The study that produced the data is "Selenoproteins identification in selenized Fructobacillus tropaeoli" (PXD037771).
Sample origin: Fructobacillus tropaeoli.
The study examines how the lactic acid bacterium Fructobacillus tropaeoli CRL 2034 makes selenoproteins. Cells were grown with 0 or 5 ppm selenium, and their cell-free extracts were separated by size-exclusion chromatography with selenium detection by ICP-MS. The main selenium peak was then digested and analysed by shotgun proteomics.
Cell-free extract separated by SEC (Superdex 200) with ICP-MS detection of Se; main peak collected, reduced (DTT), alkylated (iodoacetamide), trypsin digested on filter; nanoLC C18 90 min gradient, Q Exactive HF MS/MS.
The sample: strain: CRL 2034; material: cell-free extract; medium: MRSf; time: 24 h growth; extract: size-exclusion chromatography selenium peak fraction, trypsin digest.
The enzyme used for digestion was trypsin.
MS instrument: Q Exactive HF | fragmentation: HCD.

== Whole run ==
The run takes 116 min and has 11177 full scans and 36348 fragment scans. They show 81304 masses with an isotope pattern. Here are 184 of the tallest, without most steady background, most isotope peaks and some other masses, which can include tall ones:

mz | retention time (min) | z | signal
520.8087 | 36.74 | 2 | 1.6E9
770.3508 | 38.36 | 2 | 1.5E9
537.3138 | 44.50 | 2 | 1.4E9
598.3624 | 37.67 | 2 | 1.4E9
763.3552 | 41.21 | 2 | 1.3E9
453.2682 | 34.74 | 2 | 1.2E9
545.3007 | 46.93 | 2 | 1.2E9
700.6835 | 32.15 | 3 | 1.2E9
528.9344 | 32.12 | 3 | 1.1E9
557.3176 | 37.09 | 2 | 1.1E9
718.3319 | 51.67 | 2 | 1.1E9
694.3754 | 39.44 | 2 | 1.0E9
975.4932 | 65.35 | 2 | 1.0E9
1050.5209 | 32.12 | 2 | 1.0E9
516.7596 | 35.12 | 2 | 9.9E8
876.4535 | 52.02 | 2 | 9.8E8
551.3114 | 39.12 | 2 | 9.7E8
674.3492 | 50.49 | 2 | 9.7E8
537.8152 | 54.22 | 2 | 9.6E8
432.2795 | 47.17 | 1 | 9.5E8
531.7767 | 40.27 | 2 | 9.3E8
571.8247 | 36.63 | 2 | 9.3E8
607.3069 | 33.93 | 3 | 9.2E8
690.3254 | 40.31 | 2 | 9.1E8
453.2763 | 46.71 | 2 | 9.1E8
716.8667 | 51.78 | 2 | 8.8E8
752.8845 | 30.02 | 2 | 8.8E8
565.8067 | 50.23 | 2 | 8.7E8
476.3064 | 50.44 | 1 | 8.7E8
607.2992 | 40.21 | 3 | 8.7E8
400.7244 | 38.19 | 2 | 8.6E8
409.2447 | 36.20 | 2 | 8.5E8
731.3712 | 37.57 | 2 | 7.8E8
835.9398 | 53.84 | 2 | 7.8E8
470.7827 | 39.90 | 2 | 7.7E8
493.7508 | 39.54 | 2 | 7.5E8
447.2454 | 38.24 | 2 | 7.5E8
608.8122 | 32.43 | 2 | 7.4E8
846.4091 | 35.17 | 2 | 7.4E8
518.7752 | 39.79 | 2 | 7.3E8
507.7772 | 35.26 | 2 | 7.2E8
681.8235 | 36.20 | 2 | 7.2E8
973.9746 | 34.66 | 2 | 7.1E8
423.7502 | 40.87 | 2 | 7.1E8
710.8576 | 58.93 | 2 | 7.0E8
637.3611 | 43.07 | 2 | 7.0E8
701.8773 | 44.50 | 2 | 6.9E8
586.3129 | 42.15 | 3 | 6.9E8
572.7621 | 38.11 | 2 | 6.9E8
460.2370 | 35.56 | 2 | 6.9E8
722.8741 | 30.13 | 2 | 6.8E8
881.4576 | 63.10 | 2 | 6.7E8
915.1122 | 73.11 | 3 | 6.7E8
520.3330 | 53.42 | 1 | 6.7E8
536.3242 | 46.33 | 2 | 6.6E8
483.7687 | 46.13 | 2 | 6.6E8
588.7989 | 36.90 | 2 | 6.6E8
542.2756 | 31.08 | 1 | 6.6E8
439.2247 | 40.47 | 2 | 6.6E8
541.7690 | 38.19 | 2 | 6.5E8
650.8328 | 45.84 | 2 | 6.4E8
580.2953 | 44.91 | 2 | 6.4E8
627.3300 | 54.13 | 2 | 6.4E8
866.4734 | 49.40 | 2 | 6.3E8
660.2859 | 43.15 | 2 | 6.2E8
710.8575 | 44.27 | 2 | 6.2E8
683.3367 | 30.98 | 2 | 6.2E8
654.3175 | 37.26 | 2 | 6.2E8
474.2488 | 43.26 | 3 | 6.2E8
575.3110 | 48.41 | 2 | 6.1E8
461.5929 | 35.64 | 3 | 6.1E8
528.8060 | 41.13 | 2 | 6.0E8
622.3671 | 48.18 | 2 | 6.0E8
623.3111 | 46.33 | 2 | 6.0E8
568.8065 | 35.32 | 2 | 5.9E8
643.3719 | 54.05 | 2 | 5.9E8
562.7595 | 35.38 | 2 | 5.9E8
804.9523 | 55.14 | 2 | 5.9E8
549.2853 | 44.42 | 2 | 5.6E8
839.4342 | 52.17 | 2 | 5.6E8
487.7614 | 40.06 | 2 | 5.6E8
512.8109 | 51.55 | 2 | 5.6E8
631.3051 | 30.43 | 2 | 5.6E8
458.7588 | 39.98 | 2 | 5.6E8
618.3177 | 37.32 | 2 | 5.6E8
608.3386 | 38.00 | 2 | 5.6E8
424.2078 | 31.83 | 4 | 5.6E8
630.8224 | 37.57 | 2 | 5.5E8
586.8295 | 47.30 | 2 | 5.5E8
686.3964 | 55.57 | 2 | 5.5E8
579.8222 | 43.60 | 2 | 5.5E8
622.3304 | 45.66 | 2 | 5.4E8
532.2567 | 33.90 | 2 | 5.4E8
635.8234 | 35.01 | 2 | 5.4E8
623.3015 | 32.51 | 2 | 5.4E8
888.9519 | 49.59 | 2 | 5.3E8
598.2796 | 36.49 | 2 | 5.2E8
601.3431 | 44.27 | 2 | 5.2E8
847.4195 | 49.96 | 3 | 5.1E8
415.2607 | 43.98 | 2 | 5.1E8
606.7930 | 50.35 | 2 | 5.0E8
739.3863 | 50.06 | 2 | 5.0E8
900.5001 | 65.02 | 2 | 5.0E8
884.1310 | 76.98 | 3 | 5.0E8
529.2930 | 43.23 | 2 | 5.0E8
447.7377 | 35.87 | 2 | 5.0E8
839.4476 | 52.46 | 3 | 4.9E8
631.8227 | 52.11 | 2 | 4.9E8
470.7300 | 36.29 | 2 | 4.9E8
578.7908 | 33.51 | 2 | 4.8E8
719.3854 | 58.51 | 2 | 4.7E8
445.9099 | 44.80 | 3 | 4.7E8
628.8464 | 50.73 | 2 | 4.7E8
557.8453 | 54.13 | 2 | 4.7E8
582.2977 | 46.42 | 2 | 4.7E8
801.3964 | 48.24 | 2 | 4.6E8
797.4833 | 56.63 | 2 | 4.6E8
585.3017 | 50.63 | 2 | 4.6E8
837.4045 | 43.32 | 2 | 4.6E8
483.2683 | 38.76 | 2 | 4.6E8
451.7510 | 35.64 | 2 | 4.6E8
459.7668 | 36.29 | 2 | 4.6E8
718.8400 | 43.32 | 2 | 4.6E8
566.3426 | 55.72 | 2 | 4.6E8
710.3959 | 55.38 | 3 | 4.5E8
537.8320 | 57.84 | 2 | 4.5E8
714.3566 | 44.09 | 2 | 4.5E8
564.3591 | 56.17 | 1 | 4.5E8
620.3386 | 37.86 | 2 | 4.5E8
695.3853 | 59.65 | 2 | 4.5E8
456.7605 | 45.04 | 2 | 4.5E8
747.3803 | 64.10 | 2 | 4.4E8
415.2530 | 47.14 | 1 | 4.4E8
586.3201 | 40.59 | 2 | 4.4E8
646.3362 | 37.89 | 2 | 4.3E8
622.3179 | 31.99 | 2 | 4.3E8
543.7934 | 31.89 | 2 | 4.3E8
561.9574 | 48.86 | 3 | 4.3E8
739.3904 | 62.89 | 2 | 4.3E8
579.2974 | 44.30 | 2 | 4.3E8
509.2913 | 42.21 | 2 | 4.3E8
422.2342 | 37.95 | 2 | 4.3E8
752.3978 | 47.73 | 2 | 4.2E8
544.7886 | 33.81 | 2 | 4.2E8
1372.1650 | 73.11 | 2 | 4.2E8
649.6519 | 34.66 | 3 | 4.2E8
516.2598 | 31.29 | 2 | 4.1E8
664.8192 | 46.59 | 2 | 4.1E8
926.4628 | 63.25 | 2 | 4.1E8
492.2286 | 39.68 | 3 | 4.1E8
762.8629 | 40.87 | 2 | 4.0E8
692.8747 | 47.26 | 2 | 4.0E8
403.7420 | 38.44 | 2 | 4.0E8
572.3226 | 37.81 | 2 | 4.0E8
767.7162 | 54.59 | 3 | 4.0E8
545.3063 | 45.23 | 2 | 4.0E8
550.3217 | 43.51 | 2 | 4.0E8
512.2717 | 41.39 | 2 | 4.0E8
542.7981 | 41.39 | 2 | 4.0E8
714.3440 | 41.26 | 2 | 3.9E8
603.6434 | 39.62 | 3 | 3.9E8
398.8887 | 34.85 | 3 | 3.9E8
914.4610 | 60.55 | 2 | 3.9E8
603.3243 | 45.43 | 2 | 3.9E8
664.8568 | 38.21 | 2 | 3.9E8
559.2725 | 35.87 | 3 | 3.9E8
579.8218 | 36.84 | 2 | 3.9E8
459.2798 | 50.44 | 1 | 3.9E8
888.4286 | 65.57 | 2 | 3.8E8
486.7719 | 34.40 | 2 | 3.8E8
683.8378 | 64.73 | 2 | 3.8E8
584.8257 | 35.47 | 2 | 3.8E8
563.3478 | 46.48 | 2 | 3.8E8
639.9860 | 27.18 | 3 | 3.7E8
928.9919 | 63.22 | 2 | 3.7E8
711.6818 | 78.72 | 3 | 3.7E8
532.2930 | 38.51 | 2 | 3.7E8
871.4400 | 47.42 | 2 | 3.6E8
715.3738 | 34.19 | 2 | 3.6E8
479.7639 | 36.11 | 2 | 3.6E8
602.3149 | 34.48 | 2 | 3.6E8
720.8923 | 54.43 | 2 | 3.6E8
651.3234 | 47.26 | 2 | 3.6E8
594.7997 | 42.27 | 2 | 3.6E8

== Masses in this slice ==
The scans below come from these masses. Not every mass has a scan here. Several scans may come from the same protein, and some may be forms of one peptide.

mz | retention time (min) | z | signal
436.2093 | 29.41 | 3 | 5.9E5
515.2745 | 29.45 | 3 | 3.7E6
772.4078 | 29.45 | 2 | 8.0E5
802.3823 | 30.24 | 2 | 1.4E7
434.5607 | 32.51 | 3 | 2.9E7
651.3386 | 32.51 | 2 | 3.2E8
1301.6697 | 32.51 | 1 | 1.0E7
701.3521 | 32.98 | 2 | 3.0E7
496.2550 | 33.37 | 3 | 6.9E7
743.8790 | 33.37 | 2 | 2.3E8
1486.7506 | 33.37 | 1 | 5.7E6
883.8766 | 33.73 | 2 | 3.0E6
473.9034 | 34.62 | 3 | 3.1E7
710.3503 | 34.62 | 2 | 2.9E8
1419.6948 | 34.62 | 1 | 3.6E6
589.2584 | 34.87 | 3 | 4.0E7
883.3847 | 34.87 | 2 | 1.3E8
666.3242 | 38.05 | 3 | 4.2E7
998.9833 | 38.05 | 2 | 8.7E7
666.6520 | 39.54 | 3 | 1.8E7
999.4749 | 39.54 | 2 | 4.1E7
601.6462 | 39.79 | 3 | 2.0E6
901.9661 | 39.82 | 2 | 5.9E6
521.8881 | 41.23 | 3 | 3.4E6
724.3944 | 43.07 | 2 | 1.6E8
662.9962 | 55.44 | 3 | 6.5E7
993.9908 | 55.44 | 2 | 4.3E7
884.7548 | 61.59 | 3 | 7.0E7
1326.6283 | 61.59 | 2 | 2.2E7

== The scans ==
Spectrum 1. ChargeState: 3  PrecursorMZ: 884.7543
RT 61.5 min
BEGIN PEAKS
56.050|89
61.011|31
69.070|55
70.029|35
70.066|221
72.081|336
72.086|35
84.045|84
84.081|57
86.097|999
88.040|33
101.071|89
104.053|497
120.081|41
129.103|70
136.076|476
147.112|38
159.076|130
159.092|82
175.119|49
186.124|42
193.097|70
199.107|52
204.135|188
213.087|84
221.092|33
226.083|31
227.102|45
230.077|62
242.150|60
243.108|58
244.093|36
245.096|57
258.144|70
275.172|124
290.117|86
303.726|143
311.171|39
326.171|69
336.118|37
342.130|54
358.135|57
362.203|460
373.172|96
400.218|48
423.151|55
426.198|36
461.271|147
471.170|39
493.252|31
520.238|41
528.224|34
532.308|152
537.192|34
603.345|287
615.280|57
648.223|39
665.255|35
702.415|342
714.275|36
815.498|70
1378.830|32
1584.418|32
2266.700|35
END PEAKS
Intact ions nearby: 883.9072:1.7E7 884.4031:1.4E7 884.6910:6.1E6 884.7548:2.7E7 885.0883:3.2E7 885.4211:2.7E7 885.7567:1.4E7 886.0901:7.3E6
Peak annotations: y(1) +K at 147.112, y(2) +G at 204.135, y(3) +A at 275.172, y(4) +S at 362.203, y(5) +V at 461.271, y(6) +A at 532.308, y(7) +A at 603.345, y(8) +V at 702.415, y(9) +I at 815.498, b(2) +TG at 159.076, b(3) +M at 290.117, b(6) +PDL at 615.280, y(1)-18 at 129.103, y(2)-18 at 186.124, y(3)-17 at 258.144, int GY-28 at 193.097, int PD at 213.087, int GY at 221.092, int DN at 230.077, int QI at 242.150, int NQ at 243.108, int DQ at 244.093, int PDL at 326.171, int GYD at 336.118, int DNQ at 358.135, int SGYD at 423.151, imm. P at 70.066, imm. V at 72.081, imm. Q-17 at 84.045, imm. K-17 at 84.081, imm. L/I at 86.097, imm. D at 88.040, imm. Q at 101.071, imm. M at 104.053, imm. Y at 136.076
Call: TGMPDLSDDQISGYDNQIVAAVSAGK
Estimated probability: 90%

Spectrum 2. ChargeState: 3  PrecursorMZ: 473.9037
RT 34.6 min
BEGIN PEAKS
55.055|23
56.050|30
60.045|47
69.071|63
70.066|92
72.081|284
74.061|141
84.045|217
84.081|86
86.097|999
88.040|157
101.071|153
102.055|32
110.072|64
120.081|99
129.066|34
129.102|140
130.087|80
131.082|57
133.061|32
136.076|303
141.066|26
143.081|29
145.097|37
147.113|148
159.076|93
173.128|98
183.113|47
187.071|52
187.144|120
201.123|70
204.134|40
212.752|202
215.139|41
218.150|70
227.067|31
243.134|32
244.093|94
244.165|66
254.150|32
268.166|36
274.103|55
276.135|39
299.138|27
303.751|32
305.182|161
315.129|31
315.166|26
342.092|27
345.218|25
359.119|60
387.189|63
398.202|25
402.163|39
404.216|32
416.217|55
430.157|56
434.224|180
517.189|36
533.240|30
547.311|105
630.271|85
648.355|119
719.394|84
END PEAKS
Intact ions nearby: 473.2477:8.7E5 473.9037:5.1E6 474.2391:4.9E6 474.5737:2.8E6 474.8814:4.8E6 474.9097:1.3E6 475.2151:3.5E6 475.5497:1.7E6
Peak annotations: y(1) +K at 147.113, y(1)^2 at 74.061, y(2) +A at 218.150, y(3) +S at 305.182, y(4) +E at 434.224, y(5) +L at 547.311, y(6) +T at 648.355, y(7) +A at 719.394, b(2) +IS at 201.123, b(4) +AD at 387.189, b(6) +QD at 630.271, y(1)-18 at 129.102, y(1)-17 at 130.087, y(4)-18 at 416.217, b(2)-18 at 183.113, b(3)-18 at 254.150, a(2) at 173.128, a(3) at 244.165, int SA-28 at 131.082, int SA-18 at 141.066, int AA at 143.081, int SA at 159.076, int AD at 187.071, int TL-28 at 187.144, int TL at 215.139, int LE at 243.134, int DQ at 244.093, int SAD at 274.103, int ADQ at 315.129, int DQD at 359.119, int SADQ at 402.163, int ADQD at 430.157, imm. S at 60.045, imm. E-18 at 84.045, imm. K-17 at 84.081, imm. L/I at 86.097, imm. D at 88.040, imm. Q at 101.071, imm. E at 102.055
Call: ISADQDAATLESAK
Estimated probability: 99%

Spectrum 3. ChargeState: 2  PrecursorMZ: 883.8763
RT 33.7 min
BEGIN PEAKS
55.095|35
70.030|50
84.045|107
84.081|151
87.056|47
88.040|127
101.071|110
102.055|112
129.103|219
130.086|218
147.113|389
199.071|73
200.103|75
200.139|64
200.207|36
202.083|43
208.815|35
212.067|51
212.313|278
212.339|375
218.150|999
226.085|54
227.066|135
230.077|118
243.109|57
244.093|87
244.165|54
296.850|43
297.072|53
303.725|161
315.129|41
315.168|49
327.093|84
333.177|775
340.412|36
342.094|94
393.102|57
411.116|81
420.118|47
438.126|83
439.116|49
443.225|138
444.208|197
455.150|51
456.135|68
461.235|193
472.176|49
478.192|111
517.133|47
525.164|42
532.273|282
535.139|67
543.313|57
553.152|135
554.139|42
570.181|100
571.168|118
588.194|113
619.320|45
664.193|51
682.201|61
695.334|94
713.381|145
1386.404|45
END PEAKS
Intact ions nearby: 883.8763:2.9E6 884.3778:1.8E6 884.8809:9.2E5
Peak annotations: y(1) +K at 147.113, y(2) +A at 218.150, y(3) +N[Deamidated] at 333.177, y(4) +Q at 461.235, y(5) +A at 532.273, y(6) +Y at 695.334, b(5) at 588.194, y(1)-18 at 129.103, y(1)-17 at 130.086, y(2)-18 at 200.139, y(3)-18 at 315.168, y(4)-18 at 443.225, y(4)-17 at 444.208, b(2)-18 at 227.066, b(3)-18 at 342.094, b(4)-18 at 456.135, b(5)-18 at 570.181, b(5)-17 at 571.168, a(1) at 102.055, int AQ at 200.103, int DN-28 at 202.083, int DN at 230.077, int NQ at 243.109, int DQ at 244.093, int AQN[Deamidated] at 315.129, int DNNQ at 472.176, int DQYA at 478.192, imm. E-18 at 84.045, imm. K-17 at 84.081, imm. N at 87.056, imm. D at 88.040, imm. Q at 101.071
Call: EDDNNQLDQYAQN[Deamidated]AK
Estimated probability: 99%

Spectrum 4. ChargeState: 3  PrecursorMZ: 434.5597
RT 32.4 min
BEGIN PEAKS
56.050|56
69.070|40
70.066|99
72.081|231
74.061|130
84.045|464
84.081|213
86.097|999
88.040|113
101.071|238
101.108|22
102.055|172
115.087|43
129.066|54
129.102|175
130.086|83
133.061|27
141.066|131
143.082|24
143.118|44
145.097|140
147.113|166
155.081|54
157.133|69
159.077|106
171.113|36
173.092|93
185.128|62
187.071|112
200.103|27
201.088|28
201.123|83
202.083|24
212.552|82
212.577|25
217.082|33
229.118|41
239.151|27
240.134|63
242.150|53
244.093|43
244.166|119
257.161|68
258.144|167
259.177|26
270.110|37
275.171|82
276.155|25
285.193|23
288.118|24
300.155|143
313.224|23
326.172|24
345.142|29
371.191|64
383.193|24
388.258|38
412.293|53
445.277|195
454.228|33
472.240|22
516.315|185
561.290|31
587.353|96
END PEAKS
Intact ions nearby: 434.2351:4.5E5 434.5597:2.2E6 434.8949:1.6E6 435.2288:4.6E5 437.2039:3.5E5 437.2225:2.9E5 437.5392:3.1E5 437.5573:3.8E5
Peak annotations: y(1) +K at 147.113, y(1)^2 at 74.061, y(2) +Q at 275.171, y(3) +L at 388.258, y(4) +G at 445.277, y(5) +A at 516.315, y(6) +A at 587.353, b(2) +AD at 187.071, b(3) +I at 300.155, b(4) +A at 371.191, b(5) +T at 472.240, y(1)-18 at 129.102, y(1)-17 at 130.086, y(2)-18 at 257.161, y(2)-17 at 258.144, b(5)-18 at 454.228, a(2) at 159.077, int AA-28 at 115.087, int AG at 129.066, int AA at 143.082, int GL-28 at 143.118, int AT-28 at 145.097, int AT-18 at 155.081, int IA-28 at 157.133, int GL at 171.113, int AT at 173.092, int IA at 185.128, int QA at 200.103, int DI-28 at 201.123, int TD at 217.082, int DI at 229.118, int LQ at 242.150, int DQ at 244.093, int ATD-18 at 270.110, int ATD at 288.118, int TDQ at 345.142, imm. Q-17 at 84.045, imm. K-17 at 84.081, imm. L/I at 86.097, imm. D at 88.040, imm. Q at 101.071, imm. K at 101.108
Call: ADIATDQAAGLQK
Estimated probability: 99%

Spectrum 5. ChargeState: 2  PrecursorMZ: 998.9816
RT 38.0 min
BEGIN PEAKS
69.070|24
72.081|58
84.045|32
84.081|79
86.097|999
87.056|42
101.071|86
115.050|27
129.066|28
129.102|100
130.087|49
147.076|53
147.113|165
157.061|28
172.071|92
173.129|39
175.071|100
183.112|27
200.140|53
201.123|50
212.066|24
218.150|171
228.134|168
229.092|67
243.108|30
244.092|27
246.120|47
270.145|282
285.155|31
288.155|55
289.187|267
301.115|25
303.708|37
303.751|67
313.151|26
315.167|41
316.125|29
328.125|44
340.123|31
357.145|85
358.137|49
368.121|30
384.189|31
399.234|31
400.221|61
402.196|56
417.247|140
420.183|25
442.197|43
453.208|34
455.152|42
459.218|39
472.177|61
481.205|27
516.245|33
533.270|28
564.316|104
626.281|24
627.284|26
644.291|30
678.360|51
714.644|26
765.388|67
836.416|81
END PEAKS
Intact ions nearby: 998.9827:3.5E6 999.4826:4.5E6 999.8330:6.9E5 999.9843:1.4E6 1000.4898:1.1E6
Peak annotations: y(1) +K at 147.113, y(2) +A at 218.150, y(3) +A at 289.187, y(4) +Q at 417.247, y(5) +F at 564.316, y(6) +N at 678.360, y(7) +S at 765.388, y(8) +A at 836.416, b(2) +SS at 175.071, b(3) +I at 288.155, b(4) +N at 402.196, b(5) +G at 459.218, b(6) +G at 516.245, b(7) +Q at 644.291, y(1)-18 at 129.102, y(1)-17 at 130.087, y(2)-18 at 200.140, y(2)-17 at 201.123, y(4)-18 at 399.234, y(4)-17 at 400.221, b(2)-18 at 157.061, b(3)-18 at 270.145, b(4)-18 at 384.189, b(5)-17 at 442.197, b(7)-18 at 626.281, b(7)-17 at 627.284, a(2) at 147.076, int GG at 115.050, int NG at 172.071, int IN at 228.134, int NGG at 229.092, int GGQ at 243.108, int QD at 244.092, int ING at 285.155, int GQD at 301.115, int SIN at 315.167, int GGQD at 358.137, imm. V at 72.081, imm. Q-17 at 84.045, imm. K-17 at 84.081, imm. L/I at 86.097, imm. N at 87.056, imm. Q at 101.071
Call: SSINGGQDTTTVASNFQAAK
Estimated probability: 99%

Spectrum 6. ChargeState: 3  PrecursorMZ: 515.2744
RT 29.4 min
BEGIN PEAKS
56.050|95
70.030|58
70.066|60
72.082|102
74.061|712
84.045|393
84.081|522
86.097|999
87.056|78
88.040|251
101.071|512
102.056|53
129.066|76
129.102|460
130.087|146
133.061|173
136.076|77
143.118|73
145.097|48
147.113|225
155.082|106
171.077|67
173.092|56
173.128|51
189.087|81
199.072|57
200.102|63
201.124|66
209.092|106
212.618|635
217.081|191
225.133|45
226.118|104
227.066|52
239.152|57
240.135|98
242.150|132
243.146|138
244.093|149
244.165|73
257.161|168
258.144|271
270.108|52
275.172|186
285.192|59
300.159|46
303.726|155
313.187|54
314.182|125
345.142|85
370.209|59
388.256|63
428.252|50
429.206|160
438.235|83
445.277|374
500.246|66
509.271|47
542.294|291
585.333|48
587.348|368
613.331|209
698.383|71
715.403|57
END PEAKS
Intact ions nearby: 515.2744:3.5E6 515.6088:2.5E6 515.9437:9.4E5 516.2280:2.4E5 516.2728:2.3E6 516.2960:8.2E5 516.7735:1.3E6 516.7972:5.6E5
Relative to scan 4, this peptide measures about 242.14 Da heavier. Recurring here: scan 4's y(1), y(1)^2, y(2), y(3), y(4) and y(6). Shifted by that mass: that scan's b(2) to 429.206 (b(4) here), b(3) to 542.294 (b(5) here), b(4) to 613.331 (b(6) here).
Peak annotations: y(1) +K at 147.113, y(1)^2 at 74.061, y(2) +Q at 275.172, y(3) +L at 388.256, y(4) +G at 445.277, y(6) +AA at 587.348, b(2) +NK at 243.146, b(3) +A at 314.182, b(4) +D at 429.206, b(5) +I at 542.294, b(6) +A at 613.331, y(1)-18 at 129.102, y(1)-17 at 130.087, y(2)-18 at 257.161, y(2)-17 at 258.144, y(4)-17 at 428.252, y(7)-17 at 698.383, b(2)-18 at 225.133, b(2)-17 at 226.118, a(1) at 87.056, a(6) at 585.333, prec-18^3 at 509.271, int AG at 129.066, int AT-28 at 145.097, int AT-18 at 155.082, int AT at 173.092, int TD-28 at 189.087, int TD-18 at 199.072, int QA at 200.102, int TD at 217.081, int LQ at 242.150, int DQ at 244.093, int AAGL at 313.187, int TDQ at 345.142, int AGLQ at 370.209, imm. Q-17 at 84.045, imm. K-17 at 84.081, imm. L/I at 86.097, imm. D at 88.040, imm. Q at 101.071
Call: NKADIATDQAAGLQK
Estimated probability: 99%

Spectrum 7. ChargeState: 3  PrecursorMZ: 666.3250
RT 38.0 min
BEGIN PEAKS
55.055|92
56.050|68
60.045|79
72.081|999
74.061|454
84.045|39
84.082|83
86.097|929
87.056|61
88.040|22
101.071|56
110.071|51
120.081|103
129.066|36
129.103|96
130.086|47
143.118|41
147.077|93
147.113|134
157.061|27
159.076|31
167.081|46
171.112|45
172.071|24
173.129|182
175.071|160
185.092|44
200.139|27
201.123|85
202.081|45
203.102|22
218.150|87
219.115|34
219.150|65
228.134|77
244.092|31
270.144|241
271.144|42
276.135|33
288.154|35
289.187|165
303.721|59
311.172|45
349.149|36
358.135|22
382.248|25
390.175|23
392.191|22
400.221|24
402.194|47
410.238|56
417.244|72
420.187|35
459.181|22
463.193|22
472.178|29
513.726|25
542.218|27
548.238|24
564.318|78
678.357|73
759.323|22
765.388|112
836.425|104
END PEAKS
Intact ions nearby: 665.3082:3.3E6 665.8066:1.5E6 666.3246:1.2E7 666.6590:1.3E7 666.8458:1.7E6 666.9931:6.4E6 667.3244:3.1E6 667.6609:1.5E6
Same neutral mass as scan 5, in a different charge state and at about the same time. Recurring here: scan 5's y(1), y(2), y(3), y(4), y(5), y(6), y(7) and y(8).
Peak annotations: y(1) +K at 147.113, y(1)^2 at 74.061, y(2) +A at 218.150, y(3) +A at 289.187, y(4) +Q at 417.244, y(5) +F at 564.318, y(6) +N at 678.357, y(7) +S at 765.388, y(8) +A at 836.425, b(2) +SS at 175.071, b(3) +I at 288.154, b(4) +N at 402.194, b(8) at 759.323, y(1)-18 at 129.103, y(1)-17 at 130.086, y(2)-18 at 200.139, y(2)-17 at 201.123, y(4)-17 at 400.221, b(2)-18 at 157.061, b(3)-18 at 270.144, a(1) at 60.045, a(2) at 147.077, int VA-28 at 143.118, int AS at 159.076, int VA at 171.112, int NG at 172.071, int TT-18 at 185.092, int SN at 202.081, int TT at 203.102, int IN at 228.134, int QD at 244.092, int FQ at 276.135, int SNF at 349.149, int GGQD at 358.135, int NFQ at 390.175, int ASNF at 420.187, imm. V at 72.081, imm. Q-17 at 84.045, imm. K-17 at 84.082, imm. L/I at 86.097, imm. N at 87.056, imm. D at 88.040, imm. Q at 101.071, imm. F at 120.081
Call: SSINGGQDTTTVASNFQAAK
Estimated probability: 99%

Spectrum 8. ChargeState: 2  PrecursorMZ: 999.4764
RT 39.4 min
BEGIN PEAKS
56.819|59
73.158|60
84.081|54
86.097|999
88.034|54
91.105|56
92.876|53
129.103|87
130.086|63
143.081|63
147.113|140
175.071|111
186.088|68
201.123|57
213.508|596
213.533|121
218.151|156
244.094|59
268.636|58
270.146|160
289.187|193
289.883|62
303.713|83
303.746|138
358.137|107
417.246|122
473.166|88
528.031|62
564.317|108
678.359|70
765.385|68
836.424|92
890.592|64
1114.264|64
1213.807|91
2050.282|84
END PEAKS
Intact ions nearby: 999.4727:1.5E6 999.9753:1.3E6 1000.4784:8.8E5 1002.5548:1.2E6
Against scan 7, the neutral mass is about 0.99 Da heavier. The peaks in common include that scan's y(1), y(2), y(3), y(4), y(5), y(6), y(7) and y(8).
Peak annotations: y(1) +K at 147.113, y(2) +A at 218.151, y(3) +A at 289.187, y(4) +Q at 417.246, y(5) +F at 564.317, y(6) +N at 678.359, y(7) +S at 765.385, y(8) +A at 836.424, b(2) +SS at 175.071, y(1)-18 at 129.103, y(1)-17 at 130.086, y(2)-17 at 201.123, b(3)-18 at 270.146, int AA at 143.081, int GQ at 186.088, int QD at 244.094, int N[Deamidated]GGQ at 358.137, imm. K-17 at 84.081, imm. L/I at 86.097
Call: SSIN[Deamidated]GGQDTTTVASNFQAAK
Estimated probability: 85%

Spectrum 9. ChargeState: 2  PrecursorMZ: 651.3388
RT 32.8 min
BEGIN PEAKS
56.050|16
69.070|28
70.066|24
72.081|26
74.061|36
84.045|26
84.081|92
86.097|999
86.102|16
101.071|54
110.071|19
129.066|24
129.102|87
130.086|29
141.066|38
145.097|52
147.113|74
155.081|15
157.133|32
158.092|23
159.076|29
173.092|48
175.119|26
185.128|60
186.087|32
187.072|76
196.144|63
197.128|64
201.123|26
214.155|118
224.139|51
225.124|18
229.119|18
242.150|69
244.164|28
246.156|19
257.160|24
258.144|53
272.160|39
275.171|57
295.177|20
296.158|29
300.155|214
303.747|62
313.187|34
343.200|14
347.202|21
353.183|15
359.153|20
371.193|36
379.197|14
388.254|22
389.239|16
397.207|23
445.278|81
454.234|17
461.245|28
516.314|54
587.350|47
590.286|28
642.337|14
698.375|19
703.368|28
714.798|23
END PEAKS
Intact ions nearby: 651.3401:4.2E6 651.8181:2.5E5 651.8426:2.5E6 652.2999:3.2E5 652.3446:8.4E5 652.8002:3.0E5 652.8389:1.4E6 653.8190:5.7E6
Same neutral mass as scan 4, at another charge and at about the same time. The peaks in common include scan 4's b(3), b(4), y(1), y(2), y(3), y(4), y(5) and y(6).
Peak annotations: y(1) +K at 147.113, y(2) +Q at 275.171, y(3) +L at 388.254, y(4) +G at 445.278, y(5) +A at 516.314, y(6) +A at 587.350, b(2) +AD at 187.072, b(3) +I at 300.155, b(4) +A at 371.193, y(1)-18 at 129.102, y(1)-17 at 130.086, y(2)-18 at 257.160, y(2)-17 at 258.144, b(4)-18 at 353.183, b(5)-18 at 454.234, a(2) at 159.076, a(3) at 272.160, a(4) at 343.200, prec-18^2 at 642.337, int AG at 129.066, int AT-28 at 145.097, int AT-18 at 155.081, int IA-28 at 157.133, int AT at 173.092, int IA at 185.128, int DI-28 at 201.123, int LQ-28 at 214.155, int DI at 229.119, int LQ at 242.150, int AAGL at 313.187, imm. T at 74.061, imm. Q-17 at 84.045, imm. K-17 at 84.081, imm. L/I at 86.097, imm. Q at 101.071
Call: ADIATDQAAGLQK
Estimated probability: 99%

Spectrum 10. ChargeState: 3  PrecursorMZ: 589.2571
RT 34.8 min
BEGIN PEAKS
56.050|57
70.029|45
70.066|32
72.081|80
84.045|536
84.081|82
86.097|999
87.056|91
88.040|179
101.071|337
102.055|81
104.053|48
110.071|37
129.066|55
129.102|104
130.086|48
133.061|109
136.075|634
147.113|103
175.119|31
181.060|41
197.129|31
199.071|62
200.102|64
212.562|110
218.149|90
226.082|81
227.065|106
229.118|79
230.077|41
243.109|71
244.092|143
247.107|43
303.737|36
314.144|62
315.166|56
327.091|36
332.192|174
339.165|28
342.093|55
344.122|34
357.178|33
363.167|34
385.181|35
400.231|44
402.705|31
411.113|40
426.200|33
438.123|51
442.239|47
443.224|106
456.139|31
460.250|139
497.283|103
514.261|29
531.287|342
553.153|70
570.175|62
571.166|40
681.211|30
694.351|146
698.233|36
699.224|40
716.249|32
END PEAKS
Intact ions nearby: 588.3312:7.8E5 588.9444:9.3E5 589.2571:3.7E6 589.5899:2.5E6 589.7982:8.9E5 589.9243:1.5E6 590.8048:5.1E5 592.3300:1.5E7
Against scan 3, this peptide measures about 0.99 Da lighter. The peaks in common include that scan's y(1) and y(2). Shifted by that mass: that scan's y(3) to 332.192, y(4) to 460.250, y(5) to 531.287, y(6) to 694.351.
Peak annotations: y(1) +K at 147.113, y(2) +A at 218.149, y(3) +N at 332.192, y(4) +Q at 460.250, y(5) +A at 531.287, y(6) +Y at 694.351, b(6) at 716.249, y(1)-18 at 129.102, y(1)-17 at 130.086, y(3)-17 at 315.166, y(4)-18 at 442.239, y(4)-17 at 443.224, y(5)-17 at 514.261, y(6)-17^2 at 339.165, b(2)-18 at 227.065, b(3)-18 at 342.093, b(4)-18 at 456.139, b(5)-18 at 570.175, b(5)-17 at 571.166, b(6)-18 at 698.233, b(6)-17 at 699.224, a(1) at 102.055, int AQ at 200.102, int LD at 229.118, int DN at 230.077, int NQ at 243.109, int DQ at 244.092, int AQN at 314.144, int DNN at 344.122, int QLD at 357.178, int QYA at 363.167, int AQNA at 385.181, imm. E-18 at 84.045, imm. K-17 at 84.081, imm. L/I at 86.097, imm. N at 87.056, imm. D at 88.040, imm. Q at 101.071, imm. Y at 136.075
Call: EDDNNQLDQYAQNAK
Estimated probability: 99%

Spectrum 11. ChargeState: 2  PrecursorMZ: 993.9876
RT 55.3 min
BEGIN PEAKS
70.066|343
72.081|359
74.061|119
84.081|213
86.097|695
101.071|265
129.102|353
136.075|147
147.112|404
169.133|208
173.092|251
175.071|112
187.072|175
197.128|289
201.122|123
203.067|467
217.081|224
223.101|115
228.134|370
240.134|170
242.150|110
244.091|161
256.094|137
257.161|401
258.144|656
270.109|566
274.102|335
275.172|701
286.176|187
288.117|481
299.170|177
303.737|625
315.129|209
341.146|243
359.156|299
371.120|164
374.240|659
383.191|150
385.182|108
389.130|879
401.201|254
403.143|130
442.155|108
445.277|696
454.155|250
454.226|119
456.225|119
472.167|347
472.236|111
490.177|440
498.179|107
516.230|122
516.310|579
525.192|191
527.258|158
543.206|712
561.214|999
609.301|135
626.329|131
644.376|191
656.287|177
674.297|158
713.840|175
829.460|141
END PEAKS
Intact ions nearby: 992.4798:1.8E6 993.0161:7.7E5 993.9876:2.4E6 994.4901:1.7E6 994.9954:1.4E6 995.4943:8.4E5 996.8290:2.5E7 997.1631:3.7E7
Peak annotations: y(1) +K at 147.112, y(2) +Q at 275.172, y(3) +V at 374.240, y(4) +A at 445.277, y(5) +A at 516.310, y(6) +Q at 644.376, y(8) +NA at 829.460, b(2) +SD at 203.067, b(3) +A at 274.102, b(4) +D at 389.130, b(5) +T at 490.177, b(6) +A at 561.214, b(7) +I at 674.297, y(1)-18 at 129.102, y(2)-18 at 257.161, y(2)-17 at 258.144, b(3)-18 at 256.094, b(4)-18 at 371.120, b(5)-18 at 472.167, b(6)-18 at 543.206, b(7)-18 at 656.287, a(2) at 175.071, int TA at 173.092, int DA at 187.072, int DT at 217.081, int VQ at 228.134, int AVA at 242.150, int DQ at 244.091, int ADT-18 at 270.109, int TAI at 286.176, int ADT at 288.117, int QAV at 299.170, int DQA at 315.129, int ADTA at 359.156, int ANAQ at 385.182, int DTAI at 401.201, int DADT at 403.143, imm. V at 72.081, imm. T at 74.061, imm. K-17 at 84.081, imm. L/I at 86.097, imm. Q at 101.071
Call: SDADTAIDQAVANAQAAVQK
Estimated probability: 99%

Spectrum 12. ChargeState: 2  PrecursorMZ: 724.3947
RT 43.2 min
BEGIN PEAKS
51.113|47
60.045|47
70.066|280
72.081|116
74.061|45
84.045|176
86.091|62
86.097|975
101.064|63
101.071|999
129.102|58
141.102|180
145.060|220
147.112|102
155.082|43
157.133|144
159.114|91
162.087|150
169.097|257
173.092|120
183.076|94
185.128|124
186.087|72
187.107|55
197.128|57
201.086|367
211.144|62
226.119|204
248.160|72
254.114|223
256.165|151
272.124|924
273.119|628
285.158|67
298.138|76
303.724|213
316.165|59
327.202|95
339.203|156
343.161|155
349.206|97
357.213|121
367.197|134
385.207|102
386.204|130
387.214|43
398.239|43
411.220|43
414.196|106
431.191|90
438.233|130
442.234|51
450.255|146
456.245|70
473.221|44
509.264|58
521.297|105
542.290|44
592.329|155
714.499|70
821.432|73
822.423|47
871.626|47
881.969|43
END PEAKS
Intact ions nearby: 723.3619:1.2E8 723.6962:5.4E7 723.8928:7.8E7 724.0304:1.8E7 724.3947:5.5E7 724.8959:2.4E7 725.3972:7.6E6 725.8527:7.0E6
Peak annotations: y(1) +K at 147.112, y(2) +T at 248.160, y(3) +T at 349.206, y(4) +T at 450.255, y(6) +AA at 592.329, y(8) +TQ at 821.432, y(8)^2 at 411.220, b(2) +EA at 201.086, b(3) +A at 272.124, b(4) +I at 385.207, b(5) +A at 456.245, y(1)-18 at 129.102, b(2)-18 at 183.076, b(3)-18 at 254.114, b(4)-18 at 367.197, b(5)-18 at 438.233, a(2) at 173.092, a(4) at 357.213, int AI-28 at 157.133, int AI at 185.128, int AAI at 256.165, int AAIA at 327.202, imm. V at 72.081, imm. T at 74.061, imm. E-18 at 84.045, imm. L/I at 86.097, imm. Q at 101.071
Call: EAAIAAVTQAATTTK selected as M+1
Estimated probability: 99%

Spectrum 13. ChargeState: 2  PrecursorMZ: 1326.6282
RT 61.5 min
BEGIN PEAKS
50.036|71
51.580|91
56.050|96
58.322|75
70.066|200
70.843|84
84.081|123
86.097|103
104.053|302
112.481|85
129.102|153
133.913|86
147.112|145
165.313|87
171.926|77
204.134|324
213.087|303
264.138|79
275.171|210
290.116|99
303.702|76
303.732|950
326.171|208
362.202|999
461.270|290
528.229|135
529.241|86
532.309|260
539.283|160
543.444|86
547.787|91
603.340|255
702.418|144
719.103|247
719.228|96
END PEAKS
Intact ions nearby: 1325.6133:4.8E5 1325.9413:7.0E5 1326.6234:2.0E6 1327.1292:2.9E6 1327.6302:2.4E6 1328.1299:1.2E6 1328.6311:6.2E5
Same neutral mass as scan 1, in a different charge state and at about the same time. Recurring here: scan 1's y(1), y(2), y(3), y(4), y(5), y(6), y(7) and y(8).
Peak annotations: y(1) +K at 147.112, y(2) +G at 204.134, y(3) +A at 275.171, y(4) +S at 362.202, y(5) +V at 461.270, y(6) +A at 532.309, y(7) +A at 603.340, y(8) +V at 702.418, b(3) +TGM at 290.116, y(1)-18 at 129.102, int PD at 213.087, int PDL at 326.171, int PDLSD at 528.229, imm. P at 70.066, imm. K-17 at 84.081, imm. L/I at 86.097, imm. M at 104.053
Call: TGMPDLSDDQISGYDNQIVAAVSAGK
Estimated probability: 90%

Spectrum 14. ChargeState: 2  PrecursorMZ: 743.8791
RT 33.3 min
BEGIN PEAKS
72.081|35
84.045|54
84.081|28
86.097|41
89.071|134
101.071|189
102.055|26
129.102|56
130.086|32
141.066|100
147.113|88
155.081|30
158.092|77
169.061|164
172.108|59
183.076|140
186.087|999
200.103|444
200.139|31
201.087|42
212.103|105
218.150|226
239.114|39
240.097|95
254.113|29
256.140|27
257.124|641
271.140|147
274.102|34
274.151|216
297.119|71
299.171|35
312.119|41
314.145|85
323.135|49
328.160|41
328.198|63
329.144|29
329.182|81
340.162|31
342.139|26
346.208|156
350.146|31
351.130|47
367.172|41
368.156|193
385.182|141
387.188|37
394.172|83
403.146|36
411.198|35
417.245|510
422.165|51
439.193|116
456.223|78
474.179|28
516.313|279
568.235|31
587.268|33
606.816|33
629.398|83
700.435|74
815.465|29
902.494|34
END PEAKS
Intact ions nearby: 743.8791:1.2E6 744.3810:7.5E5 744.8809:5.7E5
Peak annotations: y(1) +K at 147.113, y(2) +A at 218.150, y(3) +Q at 346.208, y(4) +A at 417.245, y(5) +V at 516.313, y(6) +I at 629.398, y(7) +A at 700.435, y(8) +D at 815.465, y(9) +S at 902.494, b(2) +AN at 186.087, b(3) +A at 257.124, b(4) +Q at 385.182, b(5) +A at 456.223, y(1)-18 at 129.102, y(1)-17 at 130.086, y(2)-18 at 200.139, y(3)-18 at 328.198, y(3)-17 at 329.182, y(12)-18^2 at 606.816, b(2)-17 at 169.061, b(3)-18 at 239.114, b(3)-17 at 240.097, b(4)-18 at 367.172, b(4)-17 at 368.156, b(5)-17 at 439.193, b(6)-17 at 568.235, a(2) at 158.092, int AQ-28 at 172.108, int AE-18 at 183.076, int AQ at 200.103, int AE at 201.087, int AQA at 271.140, int SDA at 274.102, int VAQ at 299.171, int NAQ at 314.145, int QAE at 329.144, int SDAI at 387.188, int AESD at 403.146, imm. V at 72.081, imm. E-18 at 84.045, imm. K-17 at 84.081, imm. L/I at 86.097, imm. Q at 101.071, imm. E at 102.055
Call: ANAQAESDAIVAQAK
Estimated probability: 99%

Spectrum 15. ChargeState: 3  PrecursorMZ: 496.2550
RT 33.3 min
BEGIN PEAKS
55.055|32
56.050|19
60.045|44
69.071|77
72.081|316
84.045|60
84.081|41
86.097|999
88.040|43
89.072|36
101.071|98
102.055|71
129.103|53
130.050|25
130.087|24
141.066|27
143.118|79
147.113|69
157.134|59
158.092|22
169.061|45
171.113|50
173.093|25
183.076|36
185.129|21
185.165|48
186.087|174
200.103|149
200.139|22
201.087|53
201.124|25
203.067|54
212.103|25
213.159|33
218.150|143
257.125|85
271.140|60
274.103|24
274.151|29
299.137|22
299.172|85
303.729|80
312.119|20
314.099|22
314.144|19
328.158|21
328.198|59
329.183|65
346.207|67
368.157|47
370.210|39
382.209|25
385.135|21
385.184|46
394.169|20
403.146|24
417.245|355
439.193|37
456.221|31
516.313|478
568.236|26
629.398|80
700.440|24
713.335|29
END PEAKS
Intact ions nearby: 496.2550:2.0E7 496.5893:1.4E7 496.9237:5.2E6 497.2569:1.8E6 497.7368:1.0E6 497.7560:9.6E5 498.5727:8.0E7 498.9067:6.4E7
Same neutral mass as scan 14, in a different charge state and at about the same time. The peaks in common include scan 14's b(5), y(1), y(2), y(3), y(4), y(5), y(6) and y(7).
Peak annotations: y(1) +K at 147.113, y(2) +A at 218.150, y(3) +Q at 346.207, y(4) +A at 417.245, y(5) +V at 516.313, y(6) +I at 629.398, y(7) +A at 700.440, b(2) +AN at 186.087, b(3) +A at 257.125, b(4) +Q at 385.184, b(5) +A at 456.221, y(1)-18 at 129.103, y(1)-17 at 130.087, y(2)-18 at 200.139, y(2)-17 at 201.124, y(3)-18 at 328.198, y(3)-17 at 329.183, b(2)-17 at 169.061, b(4)-17 at 368.157, b(5)-17 at 439.193, b(6)-17 at 568.236, a(2) at 158.092, int VA-28 at 143.118, int AI-28 at 157.134, int VA at 171.113, int AE-28 at 173.093, int AE-18 at 183.076, int AI at 185.129, int IV-28 at 185.165, int AQ at 200.103, int AE at 201.087, int SD at 203.067, int IV at 213.159, int AQA at 271.140, int SDA at 274.103, int VAQ at 299.172, int NAQ at 314.144, int VAQA at 370.210, int AESD at 403.146, imm. S at 60.045, imm. V at 72.081, imm. E-18 at 84.045, imm. K-17 at 84.081, imm. L/I at 86.097, imm. D at 88.040, imm. Q at 101.071, imm. E at 102.055
Call: ANAQAESDAIVAQAK
Estimated probability: 99%

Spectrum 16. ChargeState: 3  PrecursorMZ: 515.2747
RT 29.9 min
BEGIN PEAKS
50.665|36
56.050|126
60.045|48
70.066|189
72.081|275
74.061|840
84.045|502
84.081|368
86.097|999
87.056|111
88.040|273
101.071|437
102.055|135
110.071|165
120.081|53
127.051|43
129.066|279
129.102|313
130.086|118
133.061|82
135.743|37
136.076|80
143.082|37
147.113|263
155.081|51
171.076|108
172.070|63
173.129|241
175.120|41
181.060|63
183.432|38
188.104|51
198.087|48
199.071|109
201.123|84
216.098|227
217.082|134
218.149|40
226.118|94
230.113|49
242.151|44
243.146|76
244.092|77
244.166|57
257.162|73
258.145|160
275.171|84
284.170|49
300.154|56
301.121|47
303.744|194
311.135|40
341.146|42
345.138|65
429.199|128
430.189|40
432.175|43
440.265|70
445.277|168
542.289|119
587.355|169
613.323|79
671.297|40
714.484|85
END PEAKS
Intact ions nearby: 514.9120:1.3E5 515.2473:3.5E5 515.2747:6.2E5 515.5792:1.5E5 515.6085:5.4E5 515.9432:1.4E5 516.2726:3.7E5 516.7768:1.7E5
Same precursor as scan 6 and at about the same time. Shared peaks include that scan's b(2), b(5), b(6), y(1), y(1)^2, y(2), y(4) and y(6).
Peak annotations: y(1) +K at 147.113, y(1)^2 at 74.061, y(2) +Q at 275.171, y(4) +GL at 445.277, y(6) +AA at 587.355, b(2) +NK at 243.146, b(5) +ADI at 542.289, b(6) +A at 613.323, y(1)-18 at 129.102, y(1)-17 at 130.086, y(2)-18 at 257.162, y(2)-17 at 258.145, b(2)-17 at 226.118, a(1) at 87.056, int AGL at 242.151, int ADI at 300.154, int TDQ at 345.138, imm. Q-17 at 84.045, imm. K-17 at 84.081, imm. L/I at 86.097, imm. D at 88.040, imm. Q at 101.071
Call: NKADIATDQAAGLQK
Estimated probability: 99%

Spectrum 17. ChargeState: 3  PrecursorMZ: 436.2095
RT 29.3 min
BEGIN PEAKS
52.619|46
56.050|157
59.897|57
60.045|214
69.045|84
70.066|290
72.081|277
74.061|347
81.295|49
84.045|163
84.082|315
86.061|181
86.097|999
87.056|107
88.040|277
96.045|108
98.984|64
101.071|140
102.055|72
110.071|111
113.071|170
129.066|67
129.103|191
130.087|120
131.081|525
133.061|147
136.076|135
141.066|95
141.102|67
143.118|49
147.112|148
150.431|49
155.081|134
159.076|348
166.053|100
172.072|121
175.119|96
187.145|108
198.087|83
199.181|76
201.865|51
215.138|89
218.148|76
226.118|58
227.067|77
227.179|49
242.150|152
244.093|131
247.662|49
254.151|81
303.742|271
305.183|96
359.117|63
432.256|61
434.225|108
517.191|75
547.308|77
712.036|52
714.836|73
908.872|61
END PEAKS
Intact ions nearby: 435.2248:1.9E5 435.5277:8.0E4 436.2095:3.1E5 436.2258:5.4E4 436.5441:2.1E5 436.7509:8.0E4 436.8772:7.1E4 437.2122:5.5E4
Relative to scan 2, the neutral mass is about 113.08 Da lighter. Recurring here: that scan's y(1), y(1)^2, y(2), y(3), y(4) and y(5). Shifted by that mass: scan 2's b(6) to 517.191 (b(5) here).
Peak annotations: y(1) +K at 147.112, y(1)^2 at 74.061, y(2) +A at 218.148, y(3) +S at 305.183, y(4) +E at 434.225, y(5) +L at 547.308, b(2) +SA at 159.076, b(5) +DQD at 517.191, y(1)-18 at 129.103, y(1)-17 at 130.087, b(2)-18 at 141.066, a(1) at 60.045, a(2) at 131.081, int DQD at 359.117, imm. E-18 at 84.045, imm. K-17 at 84.082, imm. L/I at 86.097, imm. D at 88.040, imm. Q at 101.071, imm. E at 102.055
Call: SADQDAATLESAK
Estimated probability: 99%

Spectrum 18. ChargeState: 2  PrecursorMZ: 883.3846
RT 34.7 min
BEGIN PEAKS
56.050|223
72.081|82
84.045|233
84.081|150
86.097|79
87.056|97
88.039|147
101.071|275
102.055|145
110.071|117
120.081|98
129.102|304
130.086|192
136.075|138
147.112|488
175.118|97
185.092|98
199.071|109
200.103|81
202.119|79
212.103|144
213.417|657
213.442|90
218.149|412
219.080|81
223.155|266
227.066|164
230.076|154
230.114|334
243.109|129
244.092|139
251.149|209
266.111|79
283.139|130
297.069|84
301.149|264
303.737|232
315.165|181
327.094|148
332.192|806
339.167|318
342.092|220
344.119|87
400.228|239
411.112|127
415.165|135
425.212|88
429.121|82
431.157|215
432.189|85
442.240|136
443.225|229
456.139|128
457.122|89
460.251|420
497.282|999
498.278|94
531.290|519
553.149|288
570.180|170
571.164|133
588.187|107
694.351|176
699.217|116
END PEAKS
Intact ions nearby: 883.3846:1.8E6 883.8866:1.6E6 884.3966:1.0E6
The same neutral mass as scan 10, in a different charge state and at about the same time. Recurring here: scan 10's y(1), y(2), y(3), y(4), y(5) and y(6).
Peak annotations: y(1) +K at 147.112, y(2) +A at 218.149, y(3) +N at 332.192, y(4) +Q at 460.251, y(5) +A at 531.290, y(6) +Y at 694.351, b(5) at 588.187, y(1)-18 at 129.102, y(1)-17 at 130.086, y(3)-17 at 315.165, y(4)-18 at 442.240, y(4)-17 at 443.225, b(2)-18 at 227.066, b(3)-18 at 342.092, b(4)-18 at 456.139, b(4)-17 at 457.122, b(5)-18 at 570.180, b(5)-17 at 571.164, b(6)-17 at 699.217, a(1) at 102.055, int DNN at 344.119, imm. E-18 at 84.045, imm. K-17 at 84.081, imm. L/I at 86.097, imm. N at 87.056, imm. D at 88.039, imm. Q at 101.071, imm. Y at 136.075
Call: EDDNNQLDQYAQNAK
Estimated probability: 99%
Probably co-isolated: QTAMVYGQM[Oxidation]NEPPGAR [z=2] - y(1) at 175.118, b(2) at 230.114, b(3) at 301.149, y(4) at 400.228, b(4) at 432.189, y(5) at 497.282

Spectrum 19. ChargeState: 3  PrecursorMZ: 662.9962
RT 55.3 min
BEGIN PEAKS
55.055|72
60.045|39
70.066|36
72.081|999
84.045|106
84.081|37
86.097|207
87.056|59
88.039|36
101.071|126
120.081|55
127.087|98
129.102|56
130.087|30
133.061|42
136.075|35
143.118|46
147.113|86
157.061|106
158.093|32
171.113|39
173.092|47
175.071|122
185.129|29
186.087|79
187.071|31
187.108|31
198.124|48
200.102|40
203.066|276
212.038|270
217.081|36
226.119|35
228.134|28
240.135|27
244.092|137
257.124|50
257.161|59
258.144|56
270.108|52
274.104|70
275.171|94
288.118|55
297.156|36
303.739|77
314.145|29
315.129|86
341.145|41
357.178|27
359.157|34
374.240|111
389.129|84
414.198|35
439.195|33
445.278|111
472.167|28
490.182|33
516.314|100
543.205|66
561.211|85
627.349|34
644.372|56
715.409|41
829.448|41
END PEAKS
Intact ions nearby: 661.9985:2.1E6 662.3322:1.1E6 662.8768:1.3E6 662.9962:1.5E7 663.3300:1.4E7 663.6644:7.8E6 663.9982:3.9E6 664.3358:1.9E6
The same neutral mass as scan 11, at another charge and at about the same time. Recurring here: scan 11's b(6), y(1), y(2), y(3), y(4), y(5), y(6) and y(8).
Peak annotations: y(1) +K at 147.113, y(2) +Q at 275.171, y(3) +V at 374.240, y(4) +A at 445.278, y(5) +A at 516.314, y(6) +Q at 644.372, y(7) +A at 715.409, y(8) +N at 829.448, b(2) +SD at 203.066, b(3) +A at 274.104, b(4) +D at 389.129, b(5) +T at 490.182, b(6) +A at 561.211, y(1)-18 at 129.102, y(1)-17 at 130.087, y(2)-18 at 257.161, y(2)-17 at 258.144, y(6)-17 at 627.349, b(5)-18 at 472.167, b(6)-18 at 543.205, a(1) at 60.045, a(2) at 175.071, int AV-28 at 143.118, int AN-28 at 158.093, int AV at 171.113, int TA at 173.092, int AI at 185.129, int AN at 186.087, int DA at 187.071, int QA at 200.102, int DT at 217.081, int VQ at 228.134, int DQ at 244.092, int ANA at 257.124, int ADT-18 at 270.108, int ADT at 288.118, int NAQ at 314.145, int DQA at 315.129, int IDQ at 357.178, int ADTA at 359.157, int DQAV at 414.198, imm. V at 72.081, imm. Q-17 at 84.045, imm. K-17 at 84.081, imm. L/I at 86.097, imm. N at 87.056, imm. D at 88.039, imm. Q at 101.071
Call: SDADTAIDQAVANAQAAVQK
Estimated probability: 99%

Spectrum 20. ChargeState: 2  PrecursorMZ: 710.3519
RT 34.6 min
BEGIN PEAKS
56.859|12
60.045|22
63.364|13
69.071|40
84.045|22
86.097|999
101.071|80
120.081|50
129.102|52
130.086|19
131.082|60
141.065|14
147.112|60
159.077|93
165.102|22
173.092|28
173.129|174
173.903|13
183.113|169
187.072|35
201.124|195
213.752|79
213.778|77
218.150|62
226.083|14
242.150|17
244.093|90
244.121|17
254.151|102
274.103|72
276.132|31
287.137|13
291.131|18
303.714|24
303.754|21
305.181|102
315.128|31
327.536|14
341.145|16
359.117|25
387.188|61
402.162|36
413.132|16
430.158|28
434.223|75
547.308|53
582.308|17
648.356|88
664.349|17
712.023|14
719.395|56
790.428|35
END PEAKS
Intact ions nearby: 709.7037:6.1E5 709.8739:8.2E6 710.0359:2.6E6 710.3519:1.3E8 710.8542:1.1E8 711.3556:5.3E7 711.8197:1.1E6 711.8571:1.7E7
The same neutral mass as scan 2, in a different charge state and at about the same time. Shared peaks include scan 2's b(4), y(1), y(2), y(3), y(4), y(5), y(6) and y(7).
Peak annotations: y(1) +K at 147.112, y(2) +A at 218.150, y(3) +S at 305.181, y(4) +E at 434.223, y(5) +L at 547.308, y(6) +T at 648.356, y(7) +A at 719.395, y(8) +A at 790.428, b(2) +IS at 201.124, b(4) +AD at 387.188, y(1)-18 at 129.102, y(1)-17 at 130.086, b(2)-18 at 183.113, b(3)-18 at 254.151, a(2) at 173.129, int SA-28 at 131.082, int SA-18 at 141.065, int SA at 159.077, int AT at 173.092, int AD at 187.072, int DQ at 244.093, int SAD at 274.103, int ADQ at 315.128, int DQD at 359.117, int SADQ at 402.162, int ADQD at 430.158, imm. S at 60.045, imm. E-18 at 84.045, imm. L/I at 86.097, imm. Q at 101.071
Call: ISADQDAATLESAK
Estimated probability: 99%

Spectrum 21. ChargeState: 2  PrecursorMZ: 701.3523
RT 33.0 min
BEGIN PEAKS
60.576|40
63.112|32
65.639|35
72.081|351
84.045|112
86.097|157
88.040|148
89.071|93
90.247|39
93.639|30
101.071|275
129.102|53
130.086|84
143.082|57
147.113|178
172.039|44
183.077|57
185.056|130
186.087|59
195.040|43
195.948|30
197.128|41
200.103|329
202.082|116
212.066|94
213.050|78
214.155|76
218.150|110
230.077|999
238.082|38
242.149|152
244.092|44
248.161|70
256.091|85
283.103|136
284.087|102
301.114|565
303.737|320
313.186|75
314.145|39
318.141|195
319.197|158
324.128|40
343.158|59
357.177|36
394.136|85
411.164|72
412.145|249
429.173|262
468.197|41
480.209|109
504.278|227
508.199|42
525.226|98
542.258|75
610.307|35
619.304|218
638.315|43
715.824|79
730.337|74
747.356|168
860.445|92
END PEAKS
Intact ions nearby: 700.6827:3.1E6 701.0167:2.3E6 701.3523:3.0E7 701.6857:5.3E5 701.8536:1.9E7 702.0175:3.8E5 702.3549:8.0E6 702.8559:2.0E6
Peak annotations: y(1) +K at 147.113, y(2) +A at 218.150, y(3) +T at 319.197, y(5) +GQ at 504.278, y(6) +D at 619.304, y(7) +Q at 747.356, y(8) +L at 860.445, b(2) +DN at 230.077, b(3) +A at 301.114, b(4) +Q at 429.173, b(5) +L at 542.258, y(1)-18 at 129.102, y(1)-17 at 130.086, y(7)-17 at 730.337, b(2)-18 at 212.066, b(2)-17 at 213.050, b(3)-18 at 283.103, b(3)-17 at 284.087, b(4)-18 at 411.164, b(4)-17 at 412.145, b(5)-17 at 525.226, b(6)-17 at 638.315, a(1) at 88.040, a(2) at 202.082, int NA at 186.087, int AQ at 200.103, int QL-28 at 214.155, int QL at 242.149, int QD at 244.092, int AQL at 313.186, int NAQ at 314.145, int LQD at 357.177, imm. Q-17 at 84.045, imm. L/I at 86.097, imm. Q at 101.071
Call: DNAQLLQDGQTAK
Estimated probability: 99%

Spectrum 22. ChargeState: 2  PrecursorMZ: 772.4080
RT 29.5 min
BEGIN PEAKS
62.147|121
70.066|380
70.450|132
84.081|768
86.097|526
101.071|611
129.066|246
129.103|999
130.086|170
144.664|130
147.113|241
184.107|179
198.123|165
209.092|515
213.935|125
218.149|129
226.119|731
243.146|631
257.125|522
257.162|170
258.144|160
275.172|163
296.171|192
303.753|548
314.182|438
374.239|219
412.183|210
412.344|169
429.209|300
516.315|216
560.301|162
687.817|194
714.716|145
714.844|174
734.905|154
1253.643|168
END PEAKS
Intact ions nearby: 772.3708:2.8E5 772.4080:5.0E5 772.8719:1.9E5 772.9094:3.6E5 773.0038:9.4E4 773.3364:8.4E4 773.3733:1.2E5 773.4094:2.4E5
The same neutral mass as scan 6, at another charge and at about the same time. Recurring here: scan 6's b(2), b(3), b(4), y(1) and y(2).
Peak annotations: y(1) +K at 147.113, y(2) +Q at 275.172, y(5) +AGL at 516.315, b(2) +NK at 243.146, b(3) +A at 314.182, b(4) +D at 429.209, y(1)-18 at 129.103, y(1)-17 at 130.086, y(2)-18 at 257.162, y(2)-17 at 258.144, b(2)-17 at 226.119, b(3)-18 at 296.171, b(4)-17 at 412.183, imm. K-17 at 84.081, imm. L/I at 86.097, imm. Q at 101.071
Call: NKADIATDQAAGLQK
Estimated probability: 90%

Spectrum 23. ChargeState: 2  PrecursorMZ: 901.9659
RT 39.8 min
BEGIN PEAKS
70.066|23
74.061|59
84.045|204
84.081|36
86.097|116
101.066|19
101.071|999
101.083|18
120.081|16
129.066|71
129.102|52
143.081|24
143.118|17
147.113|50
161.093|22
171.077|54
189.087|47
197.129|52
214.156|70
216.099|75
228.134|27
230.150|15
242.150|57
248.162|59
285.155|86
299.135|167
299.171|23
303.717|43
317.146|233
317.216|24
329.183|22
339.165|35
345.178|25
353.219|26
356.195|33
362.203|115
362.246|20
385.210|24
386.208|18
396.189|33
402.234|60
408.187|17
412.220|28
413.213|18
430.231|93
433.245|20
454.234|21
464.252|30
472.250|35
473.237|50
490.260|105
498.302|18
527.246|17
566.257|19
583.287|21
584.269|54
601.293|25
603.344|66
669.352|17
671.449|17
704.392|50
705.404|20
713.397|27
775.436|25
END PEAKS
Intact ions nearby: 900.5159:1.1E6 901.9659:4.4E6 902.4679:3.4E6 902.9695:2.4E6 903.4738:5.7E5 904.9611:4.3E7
Peak annotations: y(1) +K at 147.113, y(2) +T at 248.162, y(3) +N at 362.203, y(4) +Q at 490.260, y(5) +L at 603.344, y(6) +T at 704.392, y(7) +A at 775.436, b(2) +TS at 189.087, b(3) +Q at 317.146, b(4) +I at 430.231, b(6) +NG at 601.293, y(1)-18 at 129.102, y(2)-18 at 230.150, y(3)-17 at 345.178, y(4)-18 at 472.250, y(4)-17 at 473.237, b(2)-18 at 171.077, b(3)-18 at 299.135, b(4)-18 at 412.220, b(5)-17 at 527.246, b(6)-18 at 583.287, b(6)-17 at 584.269, a(1) at 74.061, a(2) at 161.093, a(4) at 402.234, int ING at 285.155, int GIQ at 299.171, int SQI at 329.183, int QIN at 356.195, int QING at 413.213, imm. Q-17 at 84.045, imm. K-17 at 84.081, imm. L/I at 86.097, imm. Q at 101.071
Call: TSQINGIQDAATLQNTK
Estimated probability: 99%

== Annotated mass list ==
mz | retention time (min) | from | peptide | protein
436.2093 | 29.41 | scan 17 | SADQDAATLESAK | Exopolysaccharide export protein/domain GumC/Wzc1 (GumC) (A0ABN9YNG7)
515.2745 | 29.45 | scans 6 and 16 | NKADIATDQAAGLQK | Exopolysaccharide export protein/domain GumC/Wzc1 (GumC) (A0ABN9YNG7)
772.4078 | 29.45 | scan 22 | NKADIATDQAAGLQK | Exopolysaccharide export protein/domain GumC/Wzc1 (GumC) (A0ABN9YNG7)
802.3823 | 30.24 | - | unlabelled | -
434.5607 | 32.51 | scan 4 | ADIATDQAAGLQK | Exopolysaccharide export protein/domain GumC/Wzc1 (GumC) (A0ABN9YNG7)
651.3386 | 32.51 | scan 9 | ADIATDQAAGLQK | Exopolysaccharide export protein/domain GumC/Wzc1 (GumC) (A0ABN9YNG7)
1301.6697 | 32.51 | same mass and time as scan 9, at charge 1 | ADIATDQAAGLQK | Exopolysaccharide export protein/domain GumC/Wzc1 (GumC) (A0ABN9YNG7)
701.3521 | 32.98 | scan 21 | DNAQLLQDGQTAK | Exopolysaccharide export protein/domain GumC/Wzc1 (GumC) (A0ABN9YNG7)
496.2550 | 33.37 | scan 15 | ANAQAESDAIVAQAK | Exopolysaccharide export protein/domain GumC/Wzc1 (GumC) (A0ABN9YNG7)
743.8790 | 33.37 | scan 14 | ANAQAESDAIVAQAK | Exopolysaccharide export protein/domain GumC/Wzc1 (GumC) (A0ABN9YNG7)
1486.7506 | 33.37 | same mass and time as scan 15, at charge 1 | ANAQAESDAIVAQAK | Exopolysaccharide export protein/domain GumC/Wzc1 (GumC) (A0ABN9YNG7)
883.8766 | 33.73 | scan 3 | EDDNNQLDQYAQN[Deamidated]AK | Exopolysaccharide export protein/domain GumC/Wzc1 (GumC) (A0ABN9YNG7)
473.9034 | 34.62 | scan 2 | ISADQDAATLESAK | Exopolysaccharide export protein/domain GumC/Wzc1 (GumC) (A0ABN9YNG7)
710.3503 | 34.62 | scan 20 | ISADQDAATLESAK | Exopolysaccharide export protein/domain GumC/Wzc1 (GumC) (A0ABN9YNG7)
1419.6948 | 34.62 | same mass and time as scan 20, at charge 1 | ISADQDAATLESAK | Exopolysaccharide export protein/domain GumC/Wzc1 (GumC) (A0ABN9YNG7)
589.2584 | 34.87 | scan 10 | EDDNNQLDQYAQNAK | Exopolysaccharide export protein/domain GumC/Wzc1 (GumC) (A0ABN9YNG7)
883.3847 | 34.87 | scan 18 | EDDNNQLDQYAQNAK | Exopolysaccharide export protein/domain GumC/Wzc1 (GumC) (A0ABN9YNG7)
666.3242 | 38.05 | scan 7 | SSINGGQDTTTVASNFQAAK | Exopolysaccharide export protein/domain GumC/Wzc1 (GumC) (A0ABN9YNG7)
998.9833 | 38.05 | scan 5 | SSINGGQDTTTVASNFQAAK | Exopolysaccharide export protein/domain GumC/Wzc1 (GumC) (A0ABN9YNG7)
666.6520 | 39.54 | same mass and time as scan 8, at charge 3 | SSIN[Deamidated]GGQDTTTVASNFQAAK | Exopolysaccharide export protein/domain GumC/Wzc1 (GumC) (A0ABN9YNG7)
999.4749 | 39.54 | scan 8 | SSIN[Deamidated]GGQDTTTVASNFQAAK | Exopolysaccharide export protein/domain GumC/Wzc1 (GumC) (A0ABN9YNG7)
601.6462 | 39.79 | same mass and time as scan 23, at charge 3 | TSQINGIQDAATLQNTK | Exopolysaccharide export protein/domain GumC/Wzc1 (GumC) (A0ABN9YNG7)
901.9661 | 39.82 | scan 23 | TSQINGIQDAATLQNTK | Exopolysaccharide export protein/domain GumC/Wzc1 (GumC) (A0ABN9YNG7)
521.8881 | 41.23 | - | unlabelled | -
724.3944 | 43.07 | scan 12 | EAAIAAVTQAATTTK selected as M+1 | Exopolysaccharide export protein/domain GumC/Wzc1 (GumC) (A0ABN9YNG7)
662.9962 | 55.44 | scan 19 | SDADTAIDQAVANAQAAVQK | Exopolysaccharide export protein/domain GumC/Wzc1 (GumC) (A0ABN9YNG7)
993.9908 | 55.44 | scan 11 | SDADTAIDQAVANAQAAVQK | Exopolysaccharide export protein/domain GumC/Wzc1 (GumC) (A0ABN9YNG7)
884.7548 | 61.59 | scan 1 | TGMPDLSDDQISGYDNQIVAAVSAGK | Exopolysaccharide export protein/domain GumC/Wzc1 (GumC) (A0ABN9YNG7)
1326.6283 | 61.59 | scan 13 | TGMPDLSDDQISGYDNQIVAAVSAGK | Exopolysaccharide export protein/domain GumC/Wzc1 (GumC) (A0ABN9YNG7)

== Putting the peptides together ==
- Scans 1, 2, 3, 4, 5, 6, 7, 8, 9, 10, 11, 12, 13, 14, 15, 16, 17, 18, 19, 20, 21, 22 and 23: 12 peptides of Exopolysaccharide export protein/domain GumC/Wzc1 (GumC) (R53137_KAKDMLNK_00104, A0ABN9YNG7). These scans cover residues 1260-1291, 1298-1343, 1351-1385, 1415-1458 and 1527-1539 of its 5165 residues.